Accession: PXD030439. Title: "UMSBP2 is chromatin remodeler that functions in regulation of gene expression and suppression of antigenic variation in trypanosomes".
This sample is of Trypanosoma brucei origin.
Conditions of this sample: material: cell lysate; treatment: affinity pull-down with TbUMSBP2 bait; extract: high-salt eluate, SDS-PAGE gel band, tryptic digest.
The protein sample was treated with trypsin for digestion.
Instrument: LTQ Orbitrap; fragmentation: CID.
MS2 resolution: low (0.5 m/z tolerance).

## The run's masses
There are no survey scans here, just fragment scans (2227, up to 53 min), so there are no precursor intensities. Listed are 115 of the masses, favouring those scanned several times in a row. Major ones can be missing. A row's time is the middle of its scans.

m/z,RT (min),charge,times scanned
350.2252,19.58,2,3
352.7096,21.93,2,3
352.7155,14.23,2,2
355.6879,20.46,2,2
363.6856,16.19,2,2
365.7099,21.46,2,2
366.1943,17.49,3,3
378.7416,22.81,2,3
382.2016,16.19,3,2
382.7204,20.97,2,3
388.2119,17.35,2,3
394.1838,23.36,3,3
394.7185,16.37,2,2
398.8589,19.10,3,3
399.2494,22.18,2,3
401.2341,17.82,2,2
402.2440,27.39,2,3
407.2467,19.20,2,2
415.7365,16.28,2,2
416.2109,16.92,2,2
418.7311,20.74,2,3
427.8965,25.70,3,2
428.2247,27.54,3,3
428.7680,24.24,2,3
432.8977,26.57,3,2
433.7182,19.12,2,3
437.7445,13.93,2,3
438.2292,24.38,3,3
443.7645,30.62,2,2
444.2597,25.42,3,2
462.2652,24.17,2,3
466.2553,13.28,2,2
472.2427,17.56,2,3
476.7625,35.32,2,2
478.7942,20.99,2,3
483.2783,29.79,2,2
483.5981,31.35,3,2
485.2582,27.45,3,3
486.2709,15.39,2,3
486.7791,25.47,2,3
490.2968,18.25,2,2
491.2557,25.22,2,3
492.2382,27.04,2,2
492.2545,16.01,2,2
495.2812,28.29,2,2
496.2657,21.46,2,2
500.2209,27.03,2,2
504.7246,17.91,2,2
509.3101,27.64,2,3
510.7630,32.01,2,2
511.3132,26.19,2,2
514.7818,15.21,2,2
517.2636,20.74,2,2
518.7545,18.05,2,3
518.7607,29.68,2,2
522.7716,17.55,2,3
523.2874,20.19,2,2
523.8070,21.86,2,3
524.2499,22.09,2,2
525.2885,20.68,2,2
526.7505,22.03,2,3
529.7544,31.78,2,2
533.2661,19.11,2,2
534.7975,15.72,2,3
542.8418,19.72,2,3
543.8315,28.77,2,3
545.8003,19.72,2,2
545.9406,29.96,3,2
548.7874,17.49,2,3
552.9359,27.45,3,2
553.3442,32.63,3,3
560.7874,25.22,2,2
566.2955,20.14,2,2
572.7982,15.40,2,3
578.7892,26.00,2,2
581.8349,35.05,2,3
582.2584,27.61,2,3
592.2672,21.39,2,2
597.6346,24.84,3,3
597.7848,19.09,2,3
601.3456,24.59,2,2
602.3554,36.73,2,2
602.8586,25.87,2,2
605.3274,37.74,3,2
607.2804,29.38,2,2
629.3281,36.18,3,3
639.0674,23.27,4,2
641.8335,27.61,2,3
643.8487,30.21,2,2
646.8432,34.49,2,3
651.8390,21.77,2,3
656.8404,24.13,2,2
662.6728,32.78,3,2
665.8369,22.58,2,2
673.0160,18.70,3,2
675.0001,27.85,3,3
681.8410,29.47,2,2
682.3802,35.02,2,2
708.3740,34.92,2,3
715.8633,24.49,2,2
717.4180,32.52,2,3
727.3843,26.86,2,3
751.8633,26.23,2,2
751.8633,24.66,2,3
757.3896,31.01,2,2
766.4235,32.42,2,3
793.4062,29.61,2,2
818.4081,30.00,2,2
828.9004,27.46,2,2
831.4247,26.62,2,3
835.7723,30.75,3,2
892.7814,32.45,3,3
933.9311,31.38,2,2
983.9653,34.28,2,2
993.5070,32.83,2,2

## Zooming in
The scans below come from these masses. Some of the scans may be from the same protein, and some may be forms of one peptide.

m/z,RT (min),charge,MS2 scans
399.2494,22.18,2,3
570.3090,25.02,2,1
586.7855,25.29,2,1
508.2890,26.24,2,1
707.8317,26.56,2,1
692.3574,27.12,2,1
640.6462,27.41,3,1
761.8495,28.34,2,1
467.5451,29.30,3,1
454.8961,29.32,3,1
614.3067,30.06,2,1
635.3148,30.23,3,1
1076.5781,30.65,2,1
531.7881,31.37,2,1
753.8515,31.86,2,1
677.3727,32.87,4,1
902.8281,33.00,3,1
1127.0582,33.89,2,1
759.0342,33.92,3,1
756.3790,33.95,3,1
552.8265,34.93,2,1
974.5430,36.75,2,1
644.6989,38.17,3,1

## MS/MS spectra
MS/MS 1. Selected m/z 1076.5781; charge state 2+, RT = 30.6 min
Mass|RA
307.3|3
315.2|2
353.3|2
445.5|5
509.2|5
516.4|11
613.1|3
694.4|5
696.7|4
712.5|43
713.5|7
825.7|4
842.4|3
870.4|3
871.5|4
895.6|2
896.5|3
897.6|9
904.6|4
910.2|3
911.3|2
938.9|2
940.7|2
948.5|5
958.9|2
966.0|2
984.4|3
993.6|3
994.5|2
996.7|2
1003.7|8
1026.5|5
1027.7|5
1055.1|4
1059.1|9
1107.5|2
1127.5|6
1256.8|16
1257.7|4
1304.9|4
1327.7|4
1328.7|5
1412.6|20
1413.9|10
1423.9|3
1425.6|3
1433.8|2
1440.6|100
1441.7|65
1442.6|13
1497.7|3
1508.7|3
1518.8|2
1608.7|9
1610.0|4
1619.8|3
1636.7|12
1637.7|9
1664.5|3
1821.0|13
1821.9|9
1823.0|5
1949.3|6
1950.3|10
Interpreted peaks:
y4: 445.5
y5 +A: 516.4
y7 +PV: 712.5
y8 +I: 825.7
y9 +A: 896.5
y17++: 910.2
b8: 870.4
b10 +QE: 1127.5
b11 +E: 1256.8
b12 +A: 1327.7
b13 +I: 1440.6
b15 +PV: 1636.7
b17 +AL: 1821.0
b18 +Q: 1949.3
b19++ +G: 1003.7
y3-NH3: 315.2
y7-H2O: 694.4
b15-NH3: 1619.8
a8: 842.4
y7 M+1: 713.5
b11 M+1: 1257.7
b13 M+1: 1441.7
b15 M+1: 1637.7
b17 M+1: 1821.9
Best hit: GFERPSPVQEEAIPVALQGK
ID confidence: 99%
Lower-ranked matches: n/a
Protein: Probable eukaryotic initiation factor 4A (Tb10.70.3290, Q38BK1)

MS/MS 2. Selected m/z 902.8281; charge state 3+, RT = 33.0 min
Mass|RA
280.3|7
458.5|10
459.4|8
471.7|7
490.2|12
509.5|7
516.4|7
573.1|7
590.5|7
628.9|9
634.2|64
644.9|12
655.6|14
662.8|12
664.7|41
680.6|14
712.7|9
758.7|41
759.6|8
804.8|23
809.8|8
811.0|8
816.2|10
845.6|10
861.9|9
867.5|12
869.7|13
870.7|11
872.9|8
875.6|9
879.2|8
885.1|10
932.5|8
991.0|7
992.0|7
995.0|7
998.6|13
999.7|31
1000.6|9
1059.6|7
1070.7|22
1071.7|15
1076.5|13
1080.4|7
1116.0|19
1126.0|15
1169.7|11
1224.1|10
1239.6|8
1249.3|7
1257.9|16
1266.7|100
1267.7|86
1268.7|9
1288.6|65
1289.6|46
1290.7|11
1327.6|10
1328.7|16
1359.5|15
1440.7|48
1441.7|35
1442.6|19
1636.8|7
Against scan 1, the neutral mass is about 554.32 Da heavier. The peaks in common include scan 1's b12, b13 and b15. Moved by the same mass: scan 1's y4 to 999.7 (y9 here), y5 to 1070.7 (y10 here).
Interpreted peaks:
y4: 458.5
y7 +GKD: 758.7
y9 +LQ: 999.7
y10 +A: 1070.7
y11 +V: 1169.7
y12++ +P: 634.2
b4: 490.2
b9: 998.6
b11++ +EE: 628.9
b12 +A: 1327.6
b12++: 664.7
b13 +I: 1440.7
b15 +PV: 1636.8
y8-NH3: 869.7
b11-NH3: 1239.6
b12-H2O++: 655.6
b16-H2O++: 845.6
b24-H2O++: 1257.9
y12 or b24++: 1266.7
y7 M+1: 759.6
y9 M+1: 1000.6
y10 M+1: 1071.7
b13 M+1: 1441.7
Best hit: GFERPSPVQEEAIPVALQGKDVLAR
ID confidence: 99%
Lower-ranked matches: n/a
Protein: Probable eukaryotic initiation factor 4A (Tb10.70.3290, Q38BK1)

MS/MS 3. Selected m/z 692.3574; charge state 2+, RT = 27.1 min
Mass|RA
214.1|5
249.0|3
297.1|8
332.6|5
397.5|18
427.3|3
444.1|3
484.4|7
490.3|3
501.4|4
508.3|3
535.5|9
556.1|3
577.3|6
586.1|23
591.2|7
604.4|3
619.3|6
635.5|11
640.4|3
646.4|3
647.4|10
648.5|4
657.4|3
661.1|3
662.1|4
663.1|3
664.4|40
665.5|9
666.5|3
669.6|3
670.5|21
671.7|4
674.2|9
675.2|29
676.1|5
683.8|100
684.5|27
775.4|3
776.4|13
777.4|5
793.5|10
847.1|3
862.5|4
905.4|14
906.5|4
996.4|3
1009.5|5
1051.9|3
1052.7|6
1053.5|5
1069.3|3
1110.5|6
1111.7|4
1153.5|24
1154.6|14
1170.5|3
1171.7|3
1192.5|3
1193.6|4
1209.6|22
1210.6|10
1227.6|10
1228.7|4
Interpreted peaks:
y4: 501.4
y5 +Y: 664.4
y6 +E: 793.5
y6++: 397.5
y8++ +FE: 535.5
y9 +T: 1170.5
y9++: 586.1
y10++ +V: 635.5
b2 +NV: 214.1
b5 +TFE: 591.2
b10: 1209.6
y3-NH3: 427.3
y4-NH3: 484.4
y5-NH3: 647.4
y6-H2O: 775.4
y6-NH3: 776.4
y7-NH3: 905.4
y9-NH3: 1153.5
b3-H2O: 297.1
b10-NH3: 1192.5
precursor-H2O++: 683.8
y5-NH3 M+1: 648.5
y5 M+1: 665.5
y6-NH3 M+1: 777.4
y7-NH3 M+1: 906.5
y9-NH3 M+1: 1154.6
y9 M+1: 1171.7
b10 M+1: 1210.6
Best hit: NVTFEEYGLRR
ID confidence: 99%
Lower-ranked matches: n/a
Protein: Probable eukaryotic initiation factor 4A (Tb10.70.3290, Q38BK1)

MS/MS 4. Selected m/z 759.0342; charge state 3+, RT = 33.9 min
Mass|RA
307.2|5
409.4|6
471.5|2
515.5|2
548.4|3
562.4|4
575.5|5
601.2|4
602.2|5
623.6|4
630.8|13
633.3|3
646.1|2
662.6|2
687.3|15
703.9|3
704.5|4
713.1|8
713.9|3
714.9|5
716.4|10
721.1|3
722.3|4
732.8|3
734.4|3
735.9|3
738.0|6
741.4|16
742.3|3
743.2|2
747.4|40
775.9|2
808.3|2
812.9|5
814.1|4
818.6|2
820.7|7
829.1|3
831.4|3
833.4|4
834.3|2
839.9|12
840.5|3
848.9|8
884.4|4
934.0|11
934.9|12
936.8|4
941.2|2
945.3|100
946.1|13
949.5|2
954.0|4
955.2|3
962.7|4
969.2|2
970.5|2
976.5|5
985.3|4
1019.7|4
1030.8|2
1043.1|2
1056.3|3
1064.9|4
Interpreted peaks:
y2 +C[Carbamidomethyl]K: 307.2
y5 +ALA: 562.4
y6 +A: 633.3
y8 +EA: 833.4
y15++: 839.9
y17++ +PL: 945.3
y17+++: 630.8
b7: 734.4
b7-H2O or y20+++: 716.4
y8 M+1: 834.3
Best hit: ESGLPLHPAQNFEEAAALAC[Carbamidomethyl]K, carrying a sodium ion in place of a proton (+21.982 Da) at an undetermined site
ID confidence: 90%
Lower-ranked matches: n/a
Protein: Succinate--CoA ligase [ADP-forming] subunit beta, mitochondrial (Tb10.6k15.3250, Q38AM2)

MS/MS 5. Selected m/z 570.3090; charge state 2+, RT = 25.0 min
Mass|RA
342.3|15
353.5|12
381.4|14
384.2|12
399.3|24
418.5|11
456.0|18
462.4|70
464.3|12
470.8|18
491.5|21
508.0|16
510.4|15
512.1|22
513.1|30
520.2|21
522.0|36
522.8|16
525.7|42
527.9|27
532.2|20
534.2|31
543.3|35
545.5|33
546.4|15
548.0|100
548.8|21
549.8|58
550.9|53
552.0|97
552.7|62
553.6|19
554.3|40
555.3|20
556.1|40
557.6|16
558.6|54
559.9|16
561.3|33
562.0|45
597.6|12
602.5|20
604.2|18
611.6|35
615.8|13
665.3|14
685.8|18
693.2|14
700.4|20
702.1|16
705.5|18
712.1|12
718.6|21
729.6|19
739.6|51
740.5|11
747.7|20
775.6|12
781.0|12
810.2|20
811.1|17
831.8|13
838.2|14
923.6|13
Interpreted peaks:
y3 +HDK: 399.3
y5 +VI: 611.6
y6 +Q: 739.6
y8 +LA: 923.6
y8++: 462.4
precursor-H2O++: 561.3
y6 M+1: 740.5
Best hit: TDLAQVIHDK
ID confidence: 99%
Lower-ranked matches: n/a
Protein: Mitogen-activated protein kinase, putative (Tb08.10J17.560, Q580Z7)

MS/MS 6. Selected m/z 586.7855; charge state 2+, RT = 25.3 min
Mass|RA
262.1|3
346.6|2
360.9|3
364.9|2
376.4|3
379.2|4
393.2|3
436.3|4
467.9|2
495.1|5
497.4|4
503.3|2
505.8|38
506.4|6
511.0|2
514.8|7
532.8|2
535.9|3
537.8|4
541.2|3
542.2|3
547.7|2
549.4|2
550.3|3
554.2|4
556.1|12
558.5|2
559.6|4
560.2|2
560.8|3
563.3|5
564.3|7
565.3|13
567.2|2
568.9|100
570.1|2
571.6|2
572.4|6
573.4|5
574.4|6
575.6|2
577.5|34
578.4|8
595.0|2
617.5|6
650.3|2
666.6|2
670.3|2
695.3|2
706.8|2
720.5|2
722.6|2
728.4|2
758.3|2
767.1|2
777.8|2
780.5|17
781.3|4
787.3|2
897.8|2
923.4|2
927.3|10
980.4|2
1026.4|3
Interpreted peaks:
y2 +DK: 262.1
y6: 780.5
y7 +F: 927.3
y8++ +T: 514.8
b4: 393.2
b5 +Y: 556.1
b6 +N: 670.3
b9 +QLD: 1026.4
y8-H2O++: 505.8
precursor-H2O++: 577.5
Best hit: GSTFYNQLDK
ID confidence: 99%
Lower-ranked matches: n/a
Protein: Mitogen-activated protein kinase, putative (Tb08.10J17.560, Q580Z7)

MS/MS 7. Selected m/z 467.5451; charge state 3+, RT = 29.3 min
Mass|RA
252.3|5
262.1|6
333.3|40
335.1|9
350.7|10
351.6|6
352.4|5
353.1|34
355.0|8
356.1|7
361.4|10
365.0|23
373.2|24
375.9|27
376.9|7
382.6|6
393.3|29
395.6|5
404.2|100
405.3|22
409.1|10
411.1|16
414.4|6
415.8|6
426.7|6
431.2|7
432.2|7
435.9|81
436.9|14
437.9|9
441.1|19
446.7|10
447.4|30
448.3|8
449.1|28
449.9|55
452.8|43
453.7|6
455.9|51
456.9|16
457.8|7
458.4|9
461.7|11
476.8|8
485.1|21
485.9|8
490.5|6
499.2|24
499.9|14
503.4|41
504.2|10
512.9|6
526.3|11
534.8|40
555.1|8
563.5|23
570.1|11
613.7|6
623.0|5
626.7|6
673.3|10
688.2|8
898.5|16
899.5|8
Interpreted peaks:
y2 +SR: 262.1
y3 +A: 333.3
y4 +A: 404.2
y5 +V: 503.4
y5++: 252.3
y7 +GI: 673.3
y10++ +IAE[Cation:Ca]: 512.9
y11++ +T: 563.5
b6++: 365.0
b7++ +G: 393.3
b8 +I: 898.5
b8++: 449.9
b9++ +V: 499.2
b10++ +A: 534.8
precursor-H2O+++: 461.7
y4 M+1: 405.3
y5 M+1: 504.2
b8 M+1: 899.5
Best hit: C[Carbamidomethyl]DTIAEGIVAASR + a calcium ion in place of two protons (+37.947 Da) (site open)
ID confidence: 90%
Lower-ranked matches: n/a
Protein: Succinate--CoA ligase [ADP-forming] subunit beta, mitochondrial (Tb10.6k15.3250, Q38AM2)

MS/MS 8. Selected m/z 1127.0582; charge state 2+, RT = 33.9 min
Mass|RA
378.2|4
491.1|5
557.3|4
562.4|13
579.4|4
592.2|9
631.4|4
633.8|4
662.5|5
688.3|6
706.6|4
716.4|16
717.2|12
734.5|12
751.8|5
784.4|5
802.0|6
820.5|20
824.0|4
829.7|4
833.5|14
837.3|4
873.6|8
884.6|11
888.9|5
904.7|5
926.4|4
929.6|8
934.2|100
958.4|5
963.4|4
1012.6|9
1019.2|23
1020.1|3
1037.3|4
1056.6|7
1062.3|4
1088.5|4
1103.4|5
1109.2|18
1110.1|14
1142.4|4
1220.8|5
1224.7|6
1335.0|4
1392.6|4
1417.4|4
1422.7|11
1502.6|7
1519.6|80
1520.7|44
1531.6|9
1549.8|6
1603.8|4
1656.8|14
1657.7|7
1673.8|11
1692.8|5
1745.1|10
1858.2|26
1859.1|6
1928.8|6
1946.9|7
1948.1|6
Relative to scan 4, this peptide measures about 21.98 Da lighter. The peaks in common include that scan's b7, y5 and y8. Shifted by that mass, divided by the ion's charge: scan 4's y17++ to 934.2.
Interpreted peaks:
y3 +AC[Carbamidomethyl]K: 378.2
y5 +AL: 562.4
y8 +EAA: 833.5
y13: 1422.7
y14 +P: 1519.6
y15 +H: 1656.8
y17++ +PL: 934.2
y19++ +GL: 1019.2
b7: 734.5
b14: 1549.8
b19: 1946.9
y14-NH3: 1502.6
b6-H2O: 579.4
b7-H2O: 716.4
b9-H2O: 884.6
b10-H2O: 1012.6
b15-NH3: 1603.8
b16-H2O: 1673.8
b19-H2O: 1928.8
a7: 706.6
y14 M+1: 1520.7
y15 M+1: 1657.7
b19 M+1: 1948.1
Best hit: ESGLPLHPAQNFEEAAALAC[Carbamidomethyl]K
ID confidence: 99%
Lower-ranked matches: n/a
Protein: Succinate--CoA ligase [ADP-forming] subunit beta, mitochondrial (Tb10.6k15.3250, Q38AM2)

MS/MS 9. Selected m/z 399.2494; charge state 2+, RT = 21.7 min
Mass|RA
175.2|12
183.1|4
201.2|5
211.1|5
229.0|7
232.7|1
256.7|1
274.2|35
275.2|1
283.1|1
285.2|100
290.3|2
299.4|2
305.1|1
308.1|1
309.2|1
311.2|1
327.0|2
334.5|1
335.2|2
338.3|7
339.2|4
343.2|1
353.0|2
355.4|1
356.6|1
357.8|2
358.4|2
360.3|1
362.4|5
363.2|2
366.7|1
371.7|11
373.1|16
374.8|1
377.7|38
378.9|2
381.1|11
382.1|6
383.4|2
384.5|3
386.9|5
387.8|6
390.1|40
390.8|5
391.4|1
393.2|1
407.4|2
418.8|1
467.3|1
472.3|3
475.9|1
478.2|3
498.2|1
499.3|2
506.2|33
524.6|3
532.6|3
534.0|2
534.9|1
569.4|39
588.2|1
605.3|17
Interpreted peaks:
y1 +R: 175.2
y2 +V: 274.2
y3 +V: 373.1
y4 +V: 472.3
y5 +P: 569.4
y5++: 285.2
b2 +EV: 229.0
b2-H2O: 211.1
b5-H2O: 506.2
b6-H2O: 605.3
a2: 201.2
precursor-H2O++: 390.1
Best hit: EVPVVVR
ID confidence: 99%
Lower-ranked matches: n/a
Protein: Succinate--CoA ligase [ADP-forming] subunit beta, mitochondrial (Tb10.6k15.3250, Q38AM2)

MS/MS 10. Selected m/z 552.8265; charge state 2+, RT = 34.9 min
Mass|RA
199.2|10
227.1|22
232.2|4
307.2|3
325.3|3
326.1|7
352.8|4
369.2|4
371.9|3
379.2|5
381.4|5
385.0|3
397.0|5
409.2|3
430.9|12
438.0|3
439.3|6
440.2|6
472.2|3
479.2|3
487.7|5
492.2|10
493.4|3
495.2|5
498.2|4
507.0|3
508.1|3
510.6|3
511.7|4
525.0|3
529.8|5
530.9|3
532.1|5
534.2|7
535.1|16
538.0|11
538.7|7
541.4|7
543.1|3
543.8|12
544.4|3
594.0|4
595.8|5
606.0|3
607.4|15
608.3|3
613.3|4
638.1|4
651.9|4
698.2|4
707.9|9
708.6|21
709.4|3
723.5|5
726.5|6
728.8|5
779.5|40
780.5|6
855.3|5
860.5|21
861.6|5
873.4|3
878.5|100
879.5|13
Interpreted peaks:
y2 +GR: 232.2
y4 +IF: 492.2
y5 +D: 607.4
y7 +AT: 779.5
y8 +V: 878.5
b2 +II: 227.1
b3 +V: 326.1
b6 +ATD: 613.3
b7 +I: 726.5
b8 +F: 873.4
y8-H2O: 860.5
y8-H2O++: 430.9
a2: 199.2
y6 or b7-H2O: 708.6
precursor-H2O++: 543.8
y4 M+1: 493.4
y5 M+1: 608.3
y7 M+1: 780.5
y8 M+1: 879.5
Best hit: IIVATDIFGR
ID confidence: 99%
Lower-ranked matches: n/a
Protein: RNA helicase (Tb10.70.7730, Q38CI6)

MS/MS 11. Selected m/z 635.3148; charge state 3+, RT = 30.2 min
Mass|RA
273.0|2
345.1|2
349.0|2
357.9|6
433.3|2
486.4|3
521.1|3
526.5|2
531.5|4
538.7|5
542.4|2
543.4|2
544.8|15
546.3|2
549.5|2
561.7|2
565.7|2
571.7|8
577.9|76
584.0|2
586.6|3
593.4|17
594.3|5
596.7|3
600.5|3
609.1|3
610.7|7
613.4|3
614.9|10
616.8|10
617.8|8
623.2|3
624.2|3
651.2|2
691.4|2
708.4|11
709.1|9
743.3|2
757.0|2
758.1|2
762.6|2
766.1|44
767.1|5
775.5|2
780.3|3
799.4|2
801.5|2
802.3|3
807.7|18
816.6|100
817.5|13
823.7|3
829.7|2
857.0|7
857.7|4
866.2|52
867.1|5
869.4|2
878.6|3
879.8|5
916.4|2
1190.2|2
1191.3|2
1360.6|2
Interpreted peaks:
y3 +PTK: 345.1
y7++: 357.9
y10++ +WRE: 593.4
y12++ +DD: 708.4
y13++ +D: 766.1
y14++ +T: 816.6
y14+++: 544.8
y15++ +V: 866.2
y15+++: 577.9
b8++: 531.5
b10++ +EG: 624.2
b11 +L: 1360.6
b13++ +KA: 780.3
b15++ +PT: 879.8
y13-H2O++: 757.0
y15-H2O++: 857.0
y14-H2O++ or y14-NH3++: 807.7
Best hit: [Acetyl]-MVTDDDWREGLKAPTK
ID confidence: 99%
Lower-ranked matches: n/a
Protein: Probable eukaryotic initiation factor 4A (Tb10.70.3290, Q38BK1)

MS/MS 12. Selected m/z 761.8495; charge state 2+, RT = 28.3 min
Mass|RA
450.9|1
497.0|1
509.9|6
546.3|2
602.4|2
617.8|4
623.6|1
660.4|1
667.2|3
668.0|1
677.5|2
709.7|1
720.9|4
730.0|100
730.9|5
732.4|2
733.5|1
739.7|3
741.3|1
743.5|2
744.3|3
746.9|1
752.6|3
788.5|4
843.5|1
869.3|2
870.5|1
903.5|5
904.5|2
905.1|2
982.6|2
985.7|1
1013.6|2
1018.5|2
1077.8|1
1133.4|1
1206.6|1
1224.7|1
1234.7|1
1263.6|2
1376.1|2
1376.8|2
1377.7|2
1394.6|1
Interpreted peaks:
y6: 788.5
y7 +D: 903.5
y8 +D: 1018.5
y8++: 509.9
y10++ +TD: 617.8
y11++ +V: 667.2
b10: 1263.6
b11 +L: 1376.8
y7 M+1: 904.5
b11 M+1: 1377.7
Best hit: [Acetyl]-M[Oxidation]VTDDDWREGLK
ID confidence: 99%
Lower-ranked matches: n/a
Protein: Probable eukaryotic initiation factor 4A (Tb10.70.3290, Q38BK1)

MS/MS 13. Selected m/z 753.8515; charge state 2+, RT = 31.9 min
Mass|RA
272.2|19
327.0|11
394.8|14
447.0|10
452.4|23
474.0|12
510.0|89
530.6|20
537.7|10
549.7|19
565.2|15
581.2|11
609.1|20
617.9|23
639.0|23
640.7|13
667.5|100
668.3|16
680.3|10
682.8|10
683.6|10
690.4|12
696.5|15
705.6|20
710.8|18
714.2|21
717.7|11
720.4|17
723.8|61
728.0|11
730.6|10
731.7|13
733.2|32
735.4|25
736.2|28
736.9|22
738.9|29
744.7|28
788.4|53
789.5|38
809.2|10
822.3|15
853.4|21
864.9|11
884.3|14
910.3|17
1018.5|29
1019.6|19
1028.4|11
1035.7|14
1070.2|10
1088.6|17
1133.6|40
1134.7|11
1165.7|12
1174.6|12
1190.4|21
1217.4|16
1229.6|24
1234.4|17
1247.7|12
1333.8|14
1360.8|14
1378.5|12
Compared with scan 12, the neutral mass is about 16.00 Da lighter. Shared peaks include scan 12's y6, y8, y8++, y10++ and y11++. Shifted by that mass: that scan's b10 to 1247.7.
Interpreted peaks:
y6: 788.4
y6++: 394.8
y7++ +D: 452.4
y8 +D: 1018.5
y8++: 510.0
y9 +D: 1133.6
y10 +T: 1234.4
y10++: 617.9
y11 +V: 1333.8
y11++: 667.5
b9: 1190.4
b10 +G: 1247.7
b10-H2O: 1229.6
y8 M+1: 1019.6
y9 M+1: 1134.7
Best hit: [Acetyl]-MVTDDDWREGLK
ID confidence: 99%
Lower-ranked matches: n/a
Protein: Probable eukaryotic initiation factor 4A (Tb10.70.3290, Q38BK1)

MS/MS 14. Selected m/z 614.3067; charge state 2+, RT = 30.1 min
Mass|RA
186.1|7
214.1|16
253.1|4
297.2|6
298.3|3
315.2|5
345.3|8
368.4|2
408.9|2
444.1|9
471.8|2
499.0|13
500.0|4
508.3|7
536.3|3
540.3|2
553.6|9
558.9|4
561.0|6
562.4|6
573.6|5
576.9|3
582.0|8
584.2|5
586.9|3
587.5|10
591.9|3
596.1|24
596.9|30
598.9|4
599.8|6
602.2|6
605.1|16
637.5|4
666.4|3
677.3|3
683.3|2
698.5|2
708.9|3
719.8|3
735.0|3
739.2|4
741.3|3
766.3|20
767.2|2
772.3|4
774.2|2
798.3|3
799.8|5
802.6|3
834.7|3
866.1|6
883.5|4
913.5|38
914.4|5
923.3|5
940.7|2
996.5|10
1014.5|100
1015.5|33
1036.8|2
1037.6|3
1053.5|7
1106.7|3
Against scan 3, the neutral mass is about 156.10 Da lighter. Recurring here: scan 3's b2. Moved by the same mass: that scan's b10 to 1053.5 (b9 here), y4 to 345.3 (y3 here), y5 to 508.3 (y4 here), y6 to 637.5 (y5 here), y9 to 1014.5 (y8 here).
Interpreted peaks:
y3 +GLR: 345.3
y4 +Y: 508.3
y5 +E: 637.5
y6 +E: 766.3
y7 +F: 913.5
y8 +T: 1014.5
b2 +NV: 214.1
b3 +T: 315.2
b7: 883.5
b9 +GL: 1053.5
y8-H2O: 996.5
y8-H2O++: 499.0
b3-H2O: 297.2
b4-H2O: 444.1
b8-NH3: 923.3
a2: 186.1
precursor-H2O++: 605.1
y6 M+1: 767.2
y7 M+1: 914.4
y8 M+1: 1015.5
Best hit: NVTFEEYGLR
ID confidence: 99%
Lower-ranked matches: n/a
Protein: Probable eukaryotic initiation factor 4A (Tb10.70.3290, Q38BK1)

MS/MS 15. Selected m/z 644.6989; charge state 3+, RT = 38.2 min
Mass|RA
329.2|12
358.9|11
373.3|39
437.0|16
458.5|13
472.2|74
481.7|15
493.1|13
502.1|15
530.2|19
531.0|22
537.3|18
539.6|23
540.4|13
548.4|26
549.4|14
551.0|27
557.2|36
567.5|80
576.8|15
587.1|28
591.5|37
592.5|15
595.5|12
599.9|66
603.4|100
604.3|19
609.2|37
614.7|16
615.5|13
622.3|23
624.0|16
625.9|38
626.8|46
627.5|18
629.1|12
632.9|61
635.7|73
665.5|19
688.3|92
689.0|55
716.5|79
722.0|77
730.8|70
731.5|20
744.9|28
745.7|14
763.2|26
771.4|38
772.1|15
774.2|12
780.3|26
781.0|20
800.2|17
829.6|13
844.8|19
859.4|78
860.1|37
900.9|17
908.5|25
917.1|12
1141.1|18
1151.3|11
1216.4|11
Interpreted peaks:
y3 +PTR: 373.3
y4 +V: 472.2
y5 +M: 603.4
y6 +L: 716.5
y6++: 358.9
y7 +L: 829.6
y12++: 688.3
y13++ +L: 744.9
y15++ +TQ: 859.4
y16++ +D: 917.1
b5: 557.2
b11++: 609.2
b12++ +L: 665.5
b13++ +M: 730.8
y14-H2O++: 800.2
b11-H2O++: 599.9
b13-H2O++: 722.0
y5 M+1: 604.3
Best hit: VDTQLPHIQALLMVPTR
ID confidence: 99%
Lower-ranked matches: n/a
Protein: Probable eukaryotic initiation factor 4A (Tb10.70.3290, Q38BK1)

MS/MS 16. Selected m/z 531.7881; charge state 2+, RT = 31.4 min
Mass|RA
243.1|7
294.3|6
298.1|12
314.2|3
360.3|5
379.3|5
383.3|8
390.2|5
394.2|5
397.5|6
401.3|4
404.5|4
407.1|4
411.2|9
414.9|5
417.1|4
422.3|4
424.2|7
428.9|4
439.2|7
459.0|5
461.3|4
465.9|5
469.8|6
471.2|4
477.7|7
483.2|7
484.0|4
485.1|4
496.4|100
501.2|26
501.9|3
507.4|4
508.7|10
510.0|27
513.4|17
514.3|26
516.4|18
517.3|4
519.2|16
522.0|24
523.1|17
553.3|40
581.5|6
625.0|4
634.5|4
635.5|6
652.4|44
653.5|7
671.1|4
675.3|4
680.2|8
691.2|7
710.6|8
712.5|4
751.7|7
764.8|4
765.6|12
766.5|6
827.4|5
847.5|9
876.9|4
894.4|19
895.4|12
Interpreted peaks:
y2 +FK: 294.3
y3 +Q: 422.3
y4 +M: 553.3
y5 +V: 652.4
y6 +L: 765.6
y7 +E: 894.4
y8++ +P: 496.4
b3 +APE: 298.1
b4 +L: 411.2
b5 +V: 510.0
y5 M+1: 653.5
y6 M+1: 766.5
y7 M+1: 895.4
Best hit: APELVMQFK
ID confidence: 99%
Lower-ranked matches: n/a
Protein: Mitogen-activated protein kinase, putative (Tb08.10J17.560, Q580Z7)

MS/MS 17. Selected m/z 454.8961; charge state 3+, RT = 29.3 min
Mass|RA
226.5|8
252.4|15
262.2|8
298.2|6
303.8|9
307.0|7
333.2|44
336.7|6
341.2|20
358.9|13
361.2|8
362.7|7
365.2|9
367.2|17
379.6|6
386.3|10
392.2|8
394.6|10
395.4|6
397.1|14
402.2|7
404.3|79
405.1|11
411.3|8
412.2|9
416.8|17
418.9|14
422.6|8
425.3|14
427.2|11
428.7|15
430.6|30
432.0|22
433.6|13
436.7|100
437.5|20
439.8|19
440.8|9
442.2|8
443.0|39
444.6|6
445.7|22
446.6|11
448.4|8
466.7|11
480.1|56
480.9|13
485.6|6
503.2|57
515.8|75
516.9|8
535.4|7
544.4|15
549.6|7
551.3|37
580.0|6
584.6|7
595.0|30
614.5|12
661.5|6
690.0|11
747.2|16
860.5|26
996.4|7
Against scan 7, the neutral mass is about 37.95 Da lighter. Shared peaks include scan 7's y2, y3, y4, y5 and y5++. Shifted by that mass, divided by the ion's charge: scan 7's b8 to 860.5, b8++ to 430.6, b9++ to 480.1, b10++ to 515.8, y11++ to 544.4.
Interpreted peaks:
y2 +SR: 262.2
y3 +A: 333.2
y4 +A: 404.3
y5 +V: 503.2
y5++: 252.4
y11++: 544.4
b7: 747.2
b8 +I: 860.5
b8++: 430.6
b9++ +V: 480.1
b10++ +A: 515.8
b11++ +A: 551.3
b12++ +S: 595.0
y11-H2O++: 535.4
b6-H2O++: 336.7
b7-H2O++: 365.2
y4 M+1: 405.1
Best hit: C[Carbamidomethyl]DTIAEGIVAASR
ID confidence: 99%
Lower-ranked matches: n/a
Protein: Succinate--CoA ligase [ADP-forming] subunit beta, mitochondrial (Tb10.6k15.3250, Q38AM2)

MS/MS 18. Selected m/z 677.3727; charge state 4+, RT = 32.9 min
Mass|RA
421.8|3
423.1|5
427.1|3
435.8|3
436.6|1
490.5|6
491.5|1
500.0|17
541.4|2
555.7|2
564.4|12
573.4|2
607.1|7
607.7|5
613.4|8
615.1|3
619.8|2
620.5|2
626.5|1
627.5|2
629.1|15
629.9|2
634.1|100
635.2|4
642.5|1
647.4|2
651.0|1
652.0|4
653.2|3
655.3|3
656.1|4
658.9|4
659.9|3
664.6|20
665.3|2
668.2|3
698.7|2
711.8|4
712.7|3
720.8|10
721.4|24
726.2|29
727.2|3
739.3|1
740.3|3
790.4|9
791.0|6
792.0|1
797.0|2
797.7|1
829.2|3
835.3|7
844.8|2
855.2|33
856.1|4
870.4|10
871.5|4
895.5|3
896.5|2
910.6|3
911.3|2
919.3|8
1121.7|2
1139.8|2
The same neutral mass as scan 2, at another charge and at about the same time. The peaks in common include scan 2's b11++, b12++ and y12++.
Interpreted peaks:
y12++: 634.1
y14++ +AI: 726.2
y15++ +E: 790.4
y16++ +E: 855.2
y17++ +Q: 919.3
b8: 870.4
b9++ +Q: 500.0
b10++ +E: 564.4
b11++ +E: 629.1
b12++ +A: 664.6
b13++ +I: 720.8
b8 M+1: 871.5
Best hit: GFERPSPVQEEAIPVALQGKDVLAR
ID confidence: 99%
Lower-ranked matches: n/a
Protein: Probable eukaryotic initiation factor 4A (Tb10.70.3290, Q38BK1)

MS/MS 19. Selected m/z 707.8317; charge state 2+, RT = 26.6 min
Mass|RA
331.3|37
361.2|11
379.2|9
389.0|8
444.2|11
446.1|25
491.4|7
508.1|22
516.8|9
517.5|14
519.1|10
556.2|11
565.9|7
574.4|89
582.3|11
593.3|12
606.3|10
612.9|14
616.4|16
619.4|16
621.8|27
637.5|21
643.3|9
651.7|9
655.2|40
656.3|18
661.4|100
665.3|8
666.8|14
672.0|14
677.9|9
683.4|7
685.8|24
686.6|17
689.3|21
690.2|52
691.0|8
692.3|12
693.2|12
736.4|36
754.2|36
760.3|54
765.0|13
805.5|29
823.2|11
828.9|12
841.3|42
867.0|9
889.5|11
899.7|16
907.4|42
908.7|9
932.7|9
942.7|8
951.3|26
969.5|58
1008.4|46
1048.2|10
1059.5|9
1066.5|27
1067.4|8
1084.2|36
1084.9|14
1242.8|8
Interpreted peaks:
y4: 446.1
y5 +A: 517.5
y6 +G: 574.4
y7 +S: 661.4
y8 +V: 760.3
y9 +F: 907.4
y10 +T: 1008.4
y12++ +AY: 621.8
b5: 508.1
b6 +F: 655.2
b7 +V: 754.2
b8 +S: 841.3
b10 +GA: 969.5
b11 +D: 1084.2
y6-H2O: 556.2
y7-H2O: 643.3
b4-H2O: 389.0
b7-H2O: 736.4
b8-H2O: 823.2
b10-H2O: 951.3
b11-H2O: 1066.5
a4: 379.2
y3 or y7++: 331.3
b6 M+1: 656.3
b11-H2O M+1: 1067.4
Best hit: GDAYTFVSGADPSK
ID confidence: 99%
Lower-ranked matches: n/a
Protein: Probable eukaryotic initiation factor 4A (Tb08.29O9.160, Q580H2)

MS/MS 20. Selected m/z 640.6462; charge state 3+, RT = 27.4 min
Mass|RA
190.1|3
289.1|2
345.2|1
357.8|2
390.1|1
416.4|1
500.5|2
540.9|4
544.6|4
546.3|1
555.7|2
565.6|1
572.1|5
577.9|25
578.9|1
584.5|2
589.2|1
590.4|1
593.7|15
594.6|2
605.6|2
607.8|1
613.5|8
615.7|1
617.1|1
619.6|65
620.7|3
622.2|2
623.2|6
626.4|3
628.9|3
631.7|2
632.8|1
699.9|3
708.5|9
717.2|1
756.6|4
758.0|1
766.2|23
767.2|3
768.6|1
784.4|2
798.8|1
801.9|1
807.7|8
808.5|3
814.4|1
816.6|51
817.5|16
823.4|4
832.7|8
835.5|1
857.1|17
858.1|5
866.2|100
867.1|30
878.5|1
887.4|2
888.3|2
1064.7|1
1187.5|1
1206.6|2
Against scan 11, this peptide measures about 15.99 Da heavier. Shared peaks include that scan's y10++, y12++, y13++, y14++, y15++ and y15+++.
Interpreted peaks:
y10++: 593.7
y12++ +DD: 708.5
y13++ +D: 766.2
y14++ +T: 816.6
y15++ +V: 866.2
y15+++: 577.9
b1 +[Acetyl]-M[Oxidation]: 190.1
y14-H2O++: 807.7
y15-H2O++: 857.1
b10-H2O++: 623.2
Best hit: [Acetyl]-M[Oxidation]VTDDDWREGLKAPTK
ID confidence: 99%
Lower-ranked matches: n/a
Protein: Probable eukaryotic initiation factor 4A (Tb10.70.3290, Q38BK1)

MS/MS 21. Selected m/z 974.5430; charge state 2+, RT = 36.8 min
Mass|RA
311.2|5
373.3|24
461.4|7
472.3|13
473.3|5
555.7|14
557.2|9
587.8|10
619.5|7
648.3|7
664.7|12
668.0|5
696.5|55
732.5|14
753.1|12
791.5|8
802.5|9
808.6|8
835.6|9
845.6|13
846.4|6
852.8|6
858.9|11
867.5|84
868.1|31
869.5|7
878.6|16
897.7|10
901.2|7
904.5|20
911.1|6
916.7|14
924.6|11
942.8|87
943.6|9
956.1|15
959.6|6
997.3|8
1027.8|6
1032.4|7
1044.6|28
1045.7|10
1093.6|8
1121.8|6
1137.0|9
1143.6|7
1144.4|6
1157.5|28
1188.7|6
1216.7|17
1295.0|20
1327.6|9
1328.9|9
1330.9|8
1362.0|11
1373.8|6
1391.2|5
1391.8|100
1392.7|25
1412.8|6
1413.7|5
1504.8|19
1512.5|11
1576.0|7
Against scan 15, the neutral mass is about 16.00 Da heavier. The peaks in common include that scan's b5, y3 and y4. Shifted by that mass, divided by the ion's charge: that scan's y5 to 619.5, y6 to 732.5, y7 to 845.6, y12++ to 696.5, y13++ to 753.1.
Interpreted peaks:
y3 +PTR: 373.3
y4 +V: 472.3
y5 +M[Oxidation]: 619.5
y6 +L: 732.5
y7 +L: 845.6
y8 +A: 916.7
y9 +Q: 1044.6
y12 +PHI: 1391.8
y12++: 696.5
y13 +L: 1504.8
y13++: 753.1
y15++ +TQ: 867.5
b5: 557.2
b7 +PH: 791.5
b8 +I: 904.5
b9 +Q: 1032.4
b11 +AL: 1216.7
b14 +LM[Oxidation]V: 1576.0
y12-H2O: 1373.8
a11: 1188.7
y4 M+1: 473.3
y9 M+1: 1045.7
y12 M+1: 1392.7
Best hit: VDTQLPHIQALLM[Oxidation]VPTR
ID confidence: 99%
Lower-ranked matches: n/a
Protein: Probable eukaryotic initiation factor 4A (Tb10.70.3290, Q38BK1)

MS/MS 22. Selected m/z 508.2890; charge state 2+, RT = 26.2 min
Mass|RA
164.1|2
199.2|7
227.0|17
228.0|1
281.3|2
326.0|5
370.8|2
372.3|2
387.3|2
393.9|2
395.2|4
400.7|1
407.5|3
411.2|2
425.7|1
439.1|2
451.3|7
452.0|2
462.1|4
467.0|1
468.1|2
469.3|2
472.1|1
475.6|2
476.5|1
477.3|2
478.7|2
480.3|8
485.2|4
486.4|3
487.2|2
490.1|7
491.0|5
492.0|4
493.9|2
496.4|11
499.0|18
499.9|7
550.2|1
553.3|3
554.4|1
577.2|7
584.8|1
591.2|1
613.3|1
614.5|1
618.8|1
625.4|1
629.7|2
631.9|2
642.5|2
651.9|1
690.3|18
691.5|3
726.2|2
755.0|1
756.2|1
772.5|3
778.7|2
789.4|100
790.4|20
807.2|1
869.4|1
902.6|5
Interpreted peaks:
y4: 462.1
y5 +D: 577.2
y6 +L: 690.3
y7 +V: 789.4
y7++: 395.2
y8 +I: 902.6
b2 +II: 227.0
b3 +V: 326.0
a2: 199.2
precursor-H2O++: 499.0
y6 M+1: 691.5
y7 M+1: 790.4
Best hit: IIVLDEADK
ID confidence: 99%
Lower-ranked matches: n/a
Protein: Probable eukaryotic initiation factor 4A (Tb10.70.3290, Q38BK1)

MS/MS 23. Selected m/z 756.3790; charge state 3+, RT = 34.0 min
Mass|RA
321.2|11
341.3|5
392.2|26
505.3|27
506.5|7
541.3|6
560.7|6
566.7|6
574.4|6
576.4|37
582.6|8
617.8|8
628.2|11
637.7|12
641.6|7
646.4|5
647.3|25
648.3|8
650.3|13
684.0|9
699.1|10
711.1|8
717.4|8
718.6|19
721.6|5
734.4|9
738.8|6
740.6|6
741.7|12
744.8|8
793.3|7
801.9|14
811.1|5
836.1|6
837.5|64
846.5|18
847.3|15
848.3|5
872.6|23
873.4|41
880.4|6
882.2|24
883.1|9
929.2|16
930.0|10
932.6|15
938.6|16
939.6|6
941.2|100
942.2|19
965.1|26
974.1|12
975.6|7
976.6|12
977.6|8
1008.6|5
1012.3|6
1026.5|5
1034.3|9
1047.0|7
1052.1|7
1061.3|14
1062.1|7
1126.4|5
Compared with scan 8, this peptide measures about 14.01 Da heavier. The peaks in common include that scan's b7. Shifted by that mass, divided by the ion's charge: that scan's y3 to 392.2, y5 to 576.4, y17++ to 941.2, y19++ to 1026.5.
Interpreted peaks:
y2 +C[Propionamide]K: 321.2
y3 +A: 392.2
y4 +L: 505.3
y5 +A: 576.4
y6 +A: 647.3
y9 +EEA: 976.6
y15++: 836.1
y17++ +PL: 941.2
y19++ +GL: 1026.5
b7: 734.4
b12++: 646.4
b13++ +E: 711.1
b15++ +EA: 811.1
b16++ +A: 846.5
b17++ +A: 882.2
b18++ +L: 938.6
b19++ +A: 974.1
b15-H2O++: 801.9
b16-H2O++: 837.5
b19-H2O++: 965.1
b20-H2O++: 1052.1
b17-H2O++ or b17-NH3++: 873.4
y4 M+1: 506.5
y6 M+1: 648.3
y9 M+1: 977.6
Best hit: ESGLPLHPAQNFEEAAALAC[Propionamide]K
ID confidence: 75%
Lower-ranked matches: n/a
Protein: Succinate--CoA ligase [ADP-forming] subunit beta, mitochondrial (Tb10.6k15.3250, Q38AM2), if the peptide is right

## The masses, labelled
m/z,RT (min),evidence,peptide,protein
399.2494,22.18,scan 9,EVPVVVR,"Succinate--CoA ligase [ADP-forming] subunit beta, mitochondrial (Q38AM2)"
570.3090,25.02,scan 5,TDLAQVIHDK,Tb08.10J17.560
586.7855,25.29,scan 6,GSTFYNQLDK,Tb08.10J17.560
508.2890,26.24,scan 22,IIVLDEADK,Probable eukaryotic initiation factor 4A (Q38BK1)
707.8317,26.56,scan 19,GDAYTFVSGADPSK,Tb08.29O9.160
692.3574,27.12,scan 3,NVTFEEYGLRR,Probable eukaryotic initiation factor 4A (Q38BK1)
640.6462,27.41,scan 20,[Acetyl]-M[Oxidation]VTDDDWREGLKAPTK,Probable eukaryotic initiation factor 4A (Q38BK1)
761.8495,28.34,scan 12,[Acetyl]-M[Oxidation]VTDDDWREGLK,Probable eukaryotic initiation factor 4A (Q38BK1)
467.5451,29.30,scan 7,C[Carbamidomethyl]DTIAEGIVAASR with a calcium ion in place of two protons (+37.947 Da); the site is not settled,"Succinate--CoA ligase [ADP-forming] subunit beta, mitochondrial (Q38AM2)"
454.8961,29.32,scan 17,C[Carbamidomethyl]DTIAEGIVAASR,"Succinate--CoA ligase [ADP-forming] subunit beta, mitochondrial (Q38AM2)"
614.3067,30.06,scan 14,NVTFEEYGLR,Probable eukaryotic initiation factor 4A (Q38BK1)
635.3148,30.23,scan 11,[Acetyl]-MVTDDDWREGLKAPTK,Probable eukaryotic initiation factor 4A (Q38BK1)
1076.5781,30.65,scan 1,GFERPSPVQEEAIPVALQGK,Probable eukaryotic initiation factor 4A (Q38BK1)
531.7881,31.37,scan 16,APELVMQFK,Tb08.10J17.560
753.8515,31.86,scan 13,[Acetyl]-MVTDDDWREGLK,Probable eukaryotic initiation factor 4A (Q38BK1)
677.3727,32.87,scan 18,GFERPSPVQEEAIPVALQGKDVLAR,Probable eukaryotic initiation factor 4A (Q38BK1)
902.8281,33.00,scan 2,GFERPSPVQEEAIPVALQGKDVLAR,Probable eukaryotic initiation factor 4A (Q38BK1)
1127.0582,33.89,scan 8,ESGLPLHPAQNFEEAAALAC[Carbamidomethyl]K,"Succinate--CoA ligase [ADP-forming] subunit beta, mitochondrial (Q38AM2)"
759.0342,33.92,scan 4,"ESGLPLHPAQNFEEAAALAC[Carbamidomethyl]K plus a sodium ion in place of a proton (+21.982 Da), site not determined","Succinate--CoA ligase [ADP-forming] subunit beta, mitochondrial (Q38AM2)"
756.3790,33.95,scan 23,ESGLPLHPAQNFEEAAALAC[Propionamide]K (uncertain),"Succinate--CoA ligase [ADP-forming] subunit beta, mitochondrial (Q38AM2), if the peptide is right"
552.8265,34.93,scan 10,IIVATDIFGR,RNA helicase (Q38CI6)
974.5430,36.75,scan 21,VDTQLPHIQALLM[Oxidation]VPTR,Probable eukaryotic initiation factor 4A (Q38BK1)
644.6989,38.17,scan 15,VDTQLPHIQALLMVPTR,Probable eukaryotic initiation factor 4A (Q38BK1)

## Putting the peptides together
- Scans 1, 2, 3, 11, 12, 13, 14, 15, 18, 20, 21 and 22: 8 peptides of Probable eukaryotic initiation factor 4A (Tb10.70.3290, Q38BK1). These scans cover residues 1-16, 30-40, 50-74, 93-109 and 177-185 of its 406 residues.
- Scans 4, 7, 8, 9 and 17: 3 peptides of Succinate--CoA ligase [ADP-forming] subunit beta, mitochondrial (Tb10.6k15.3250, Q38AM2). These scans cover residues 441-453, 462-468 and 483-503 of its 506 residues. Scan 23 may belong here too.
- Scans 5, 6 and 16: 3 peptides of Mitogen-activated protein kinase, putative (Tb08.10J17.560, Q580Z7). These scans cover residues 117-126, 200-208 and 235-244 of its 409 residues.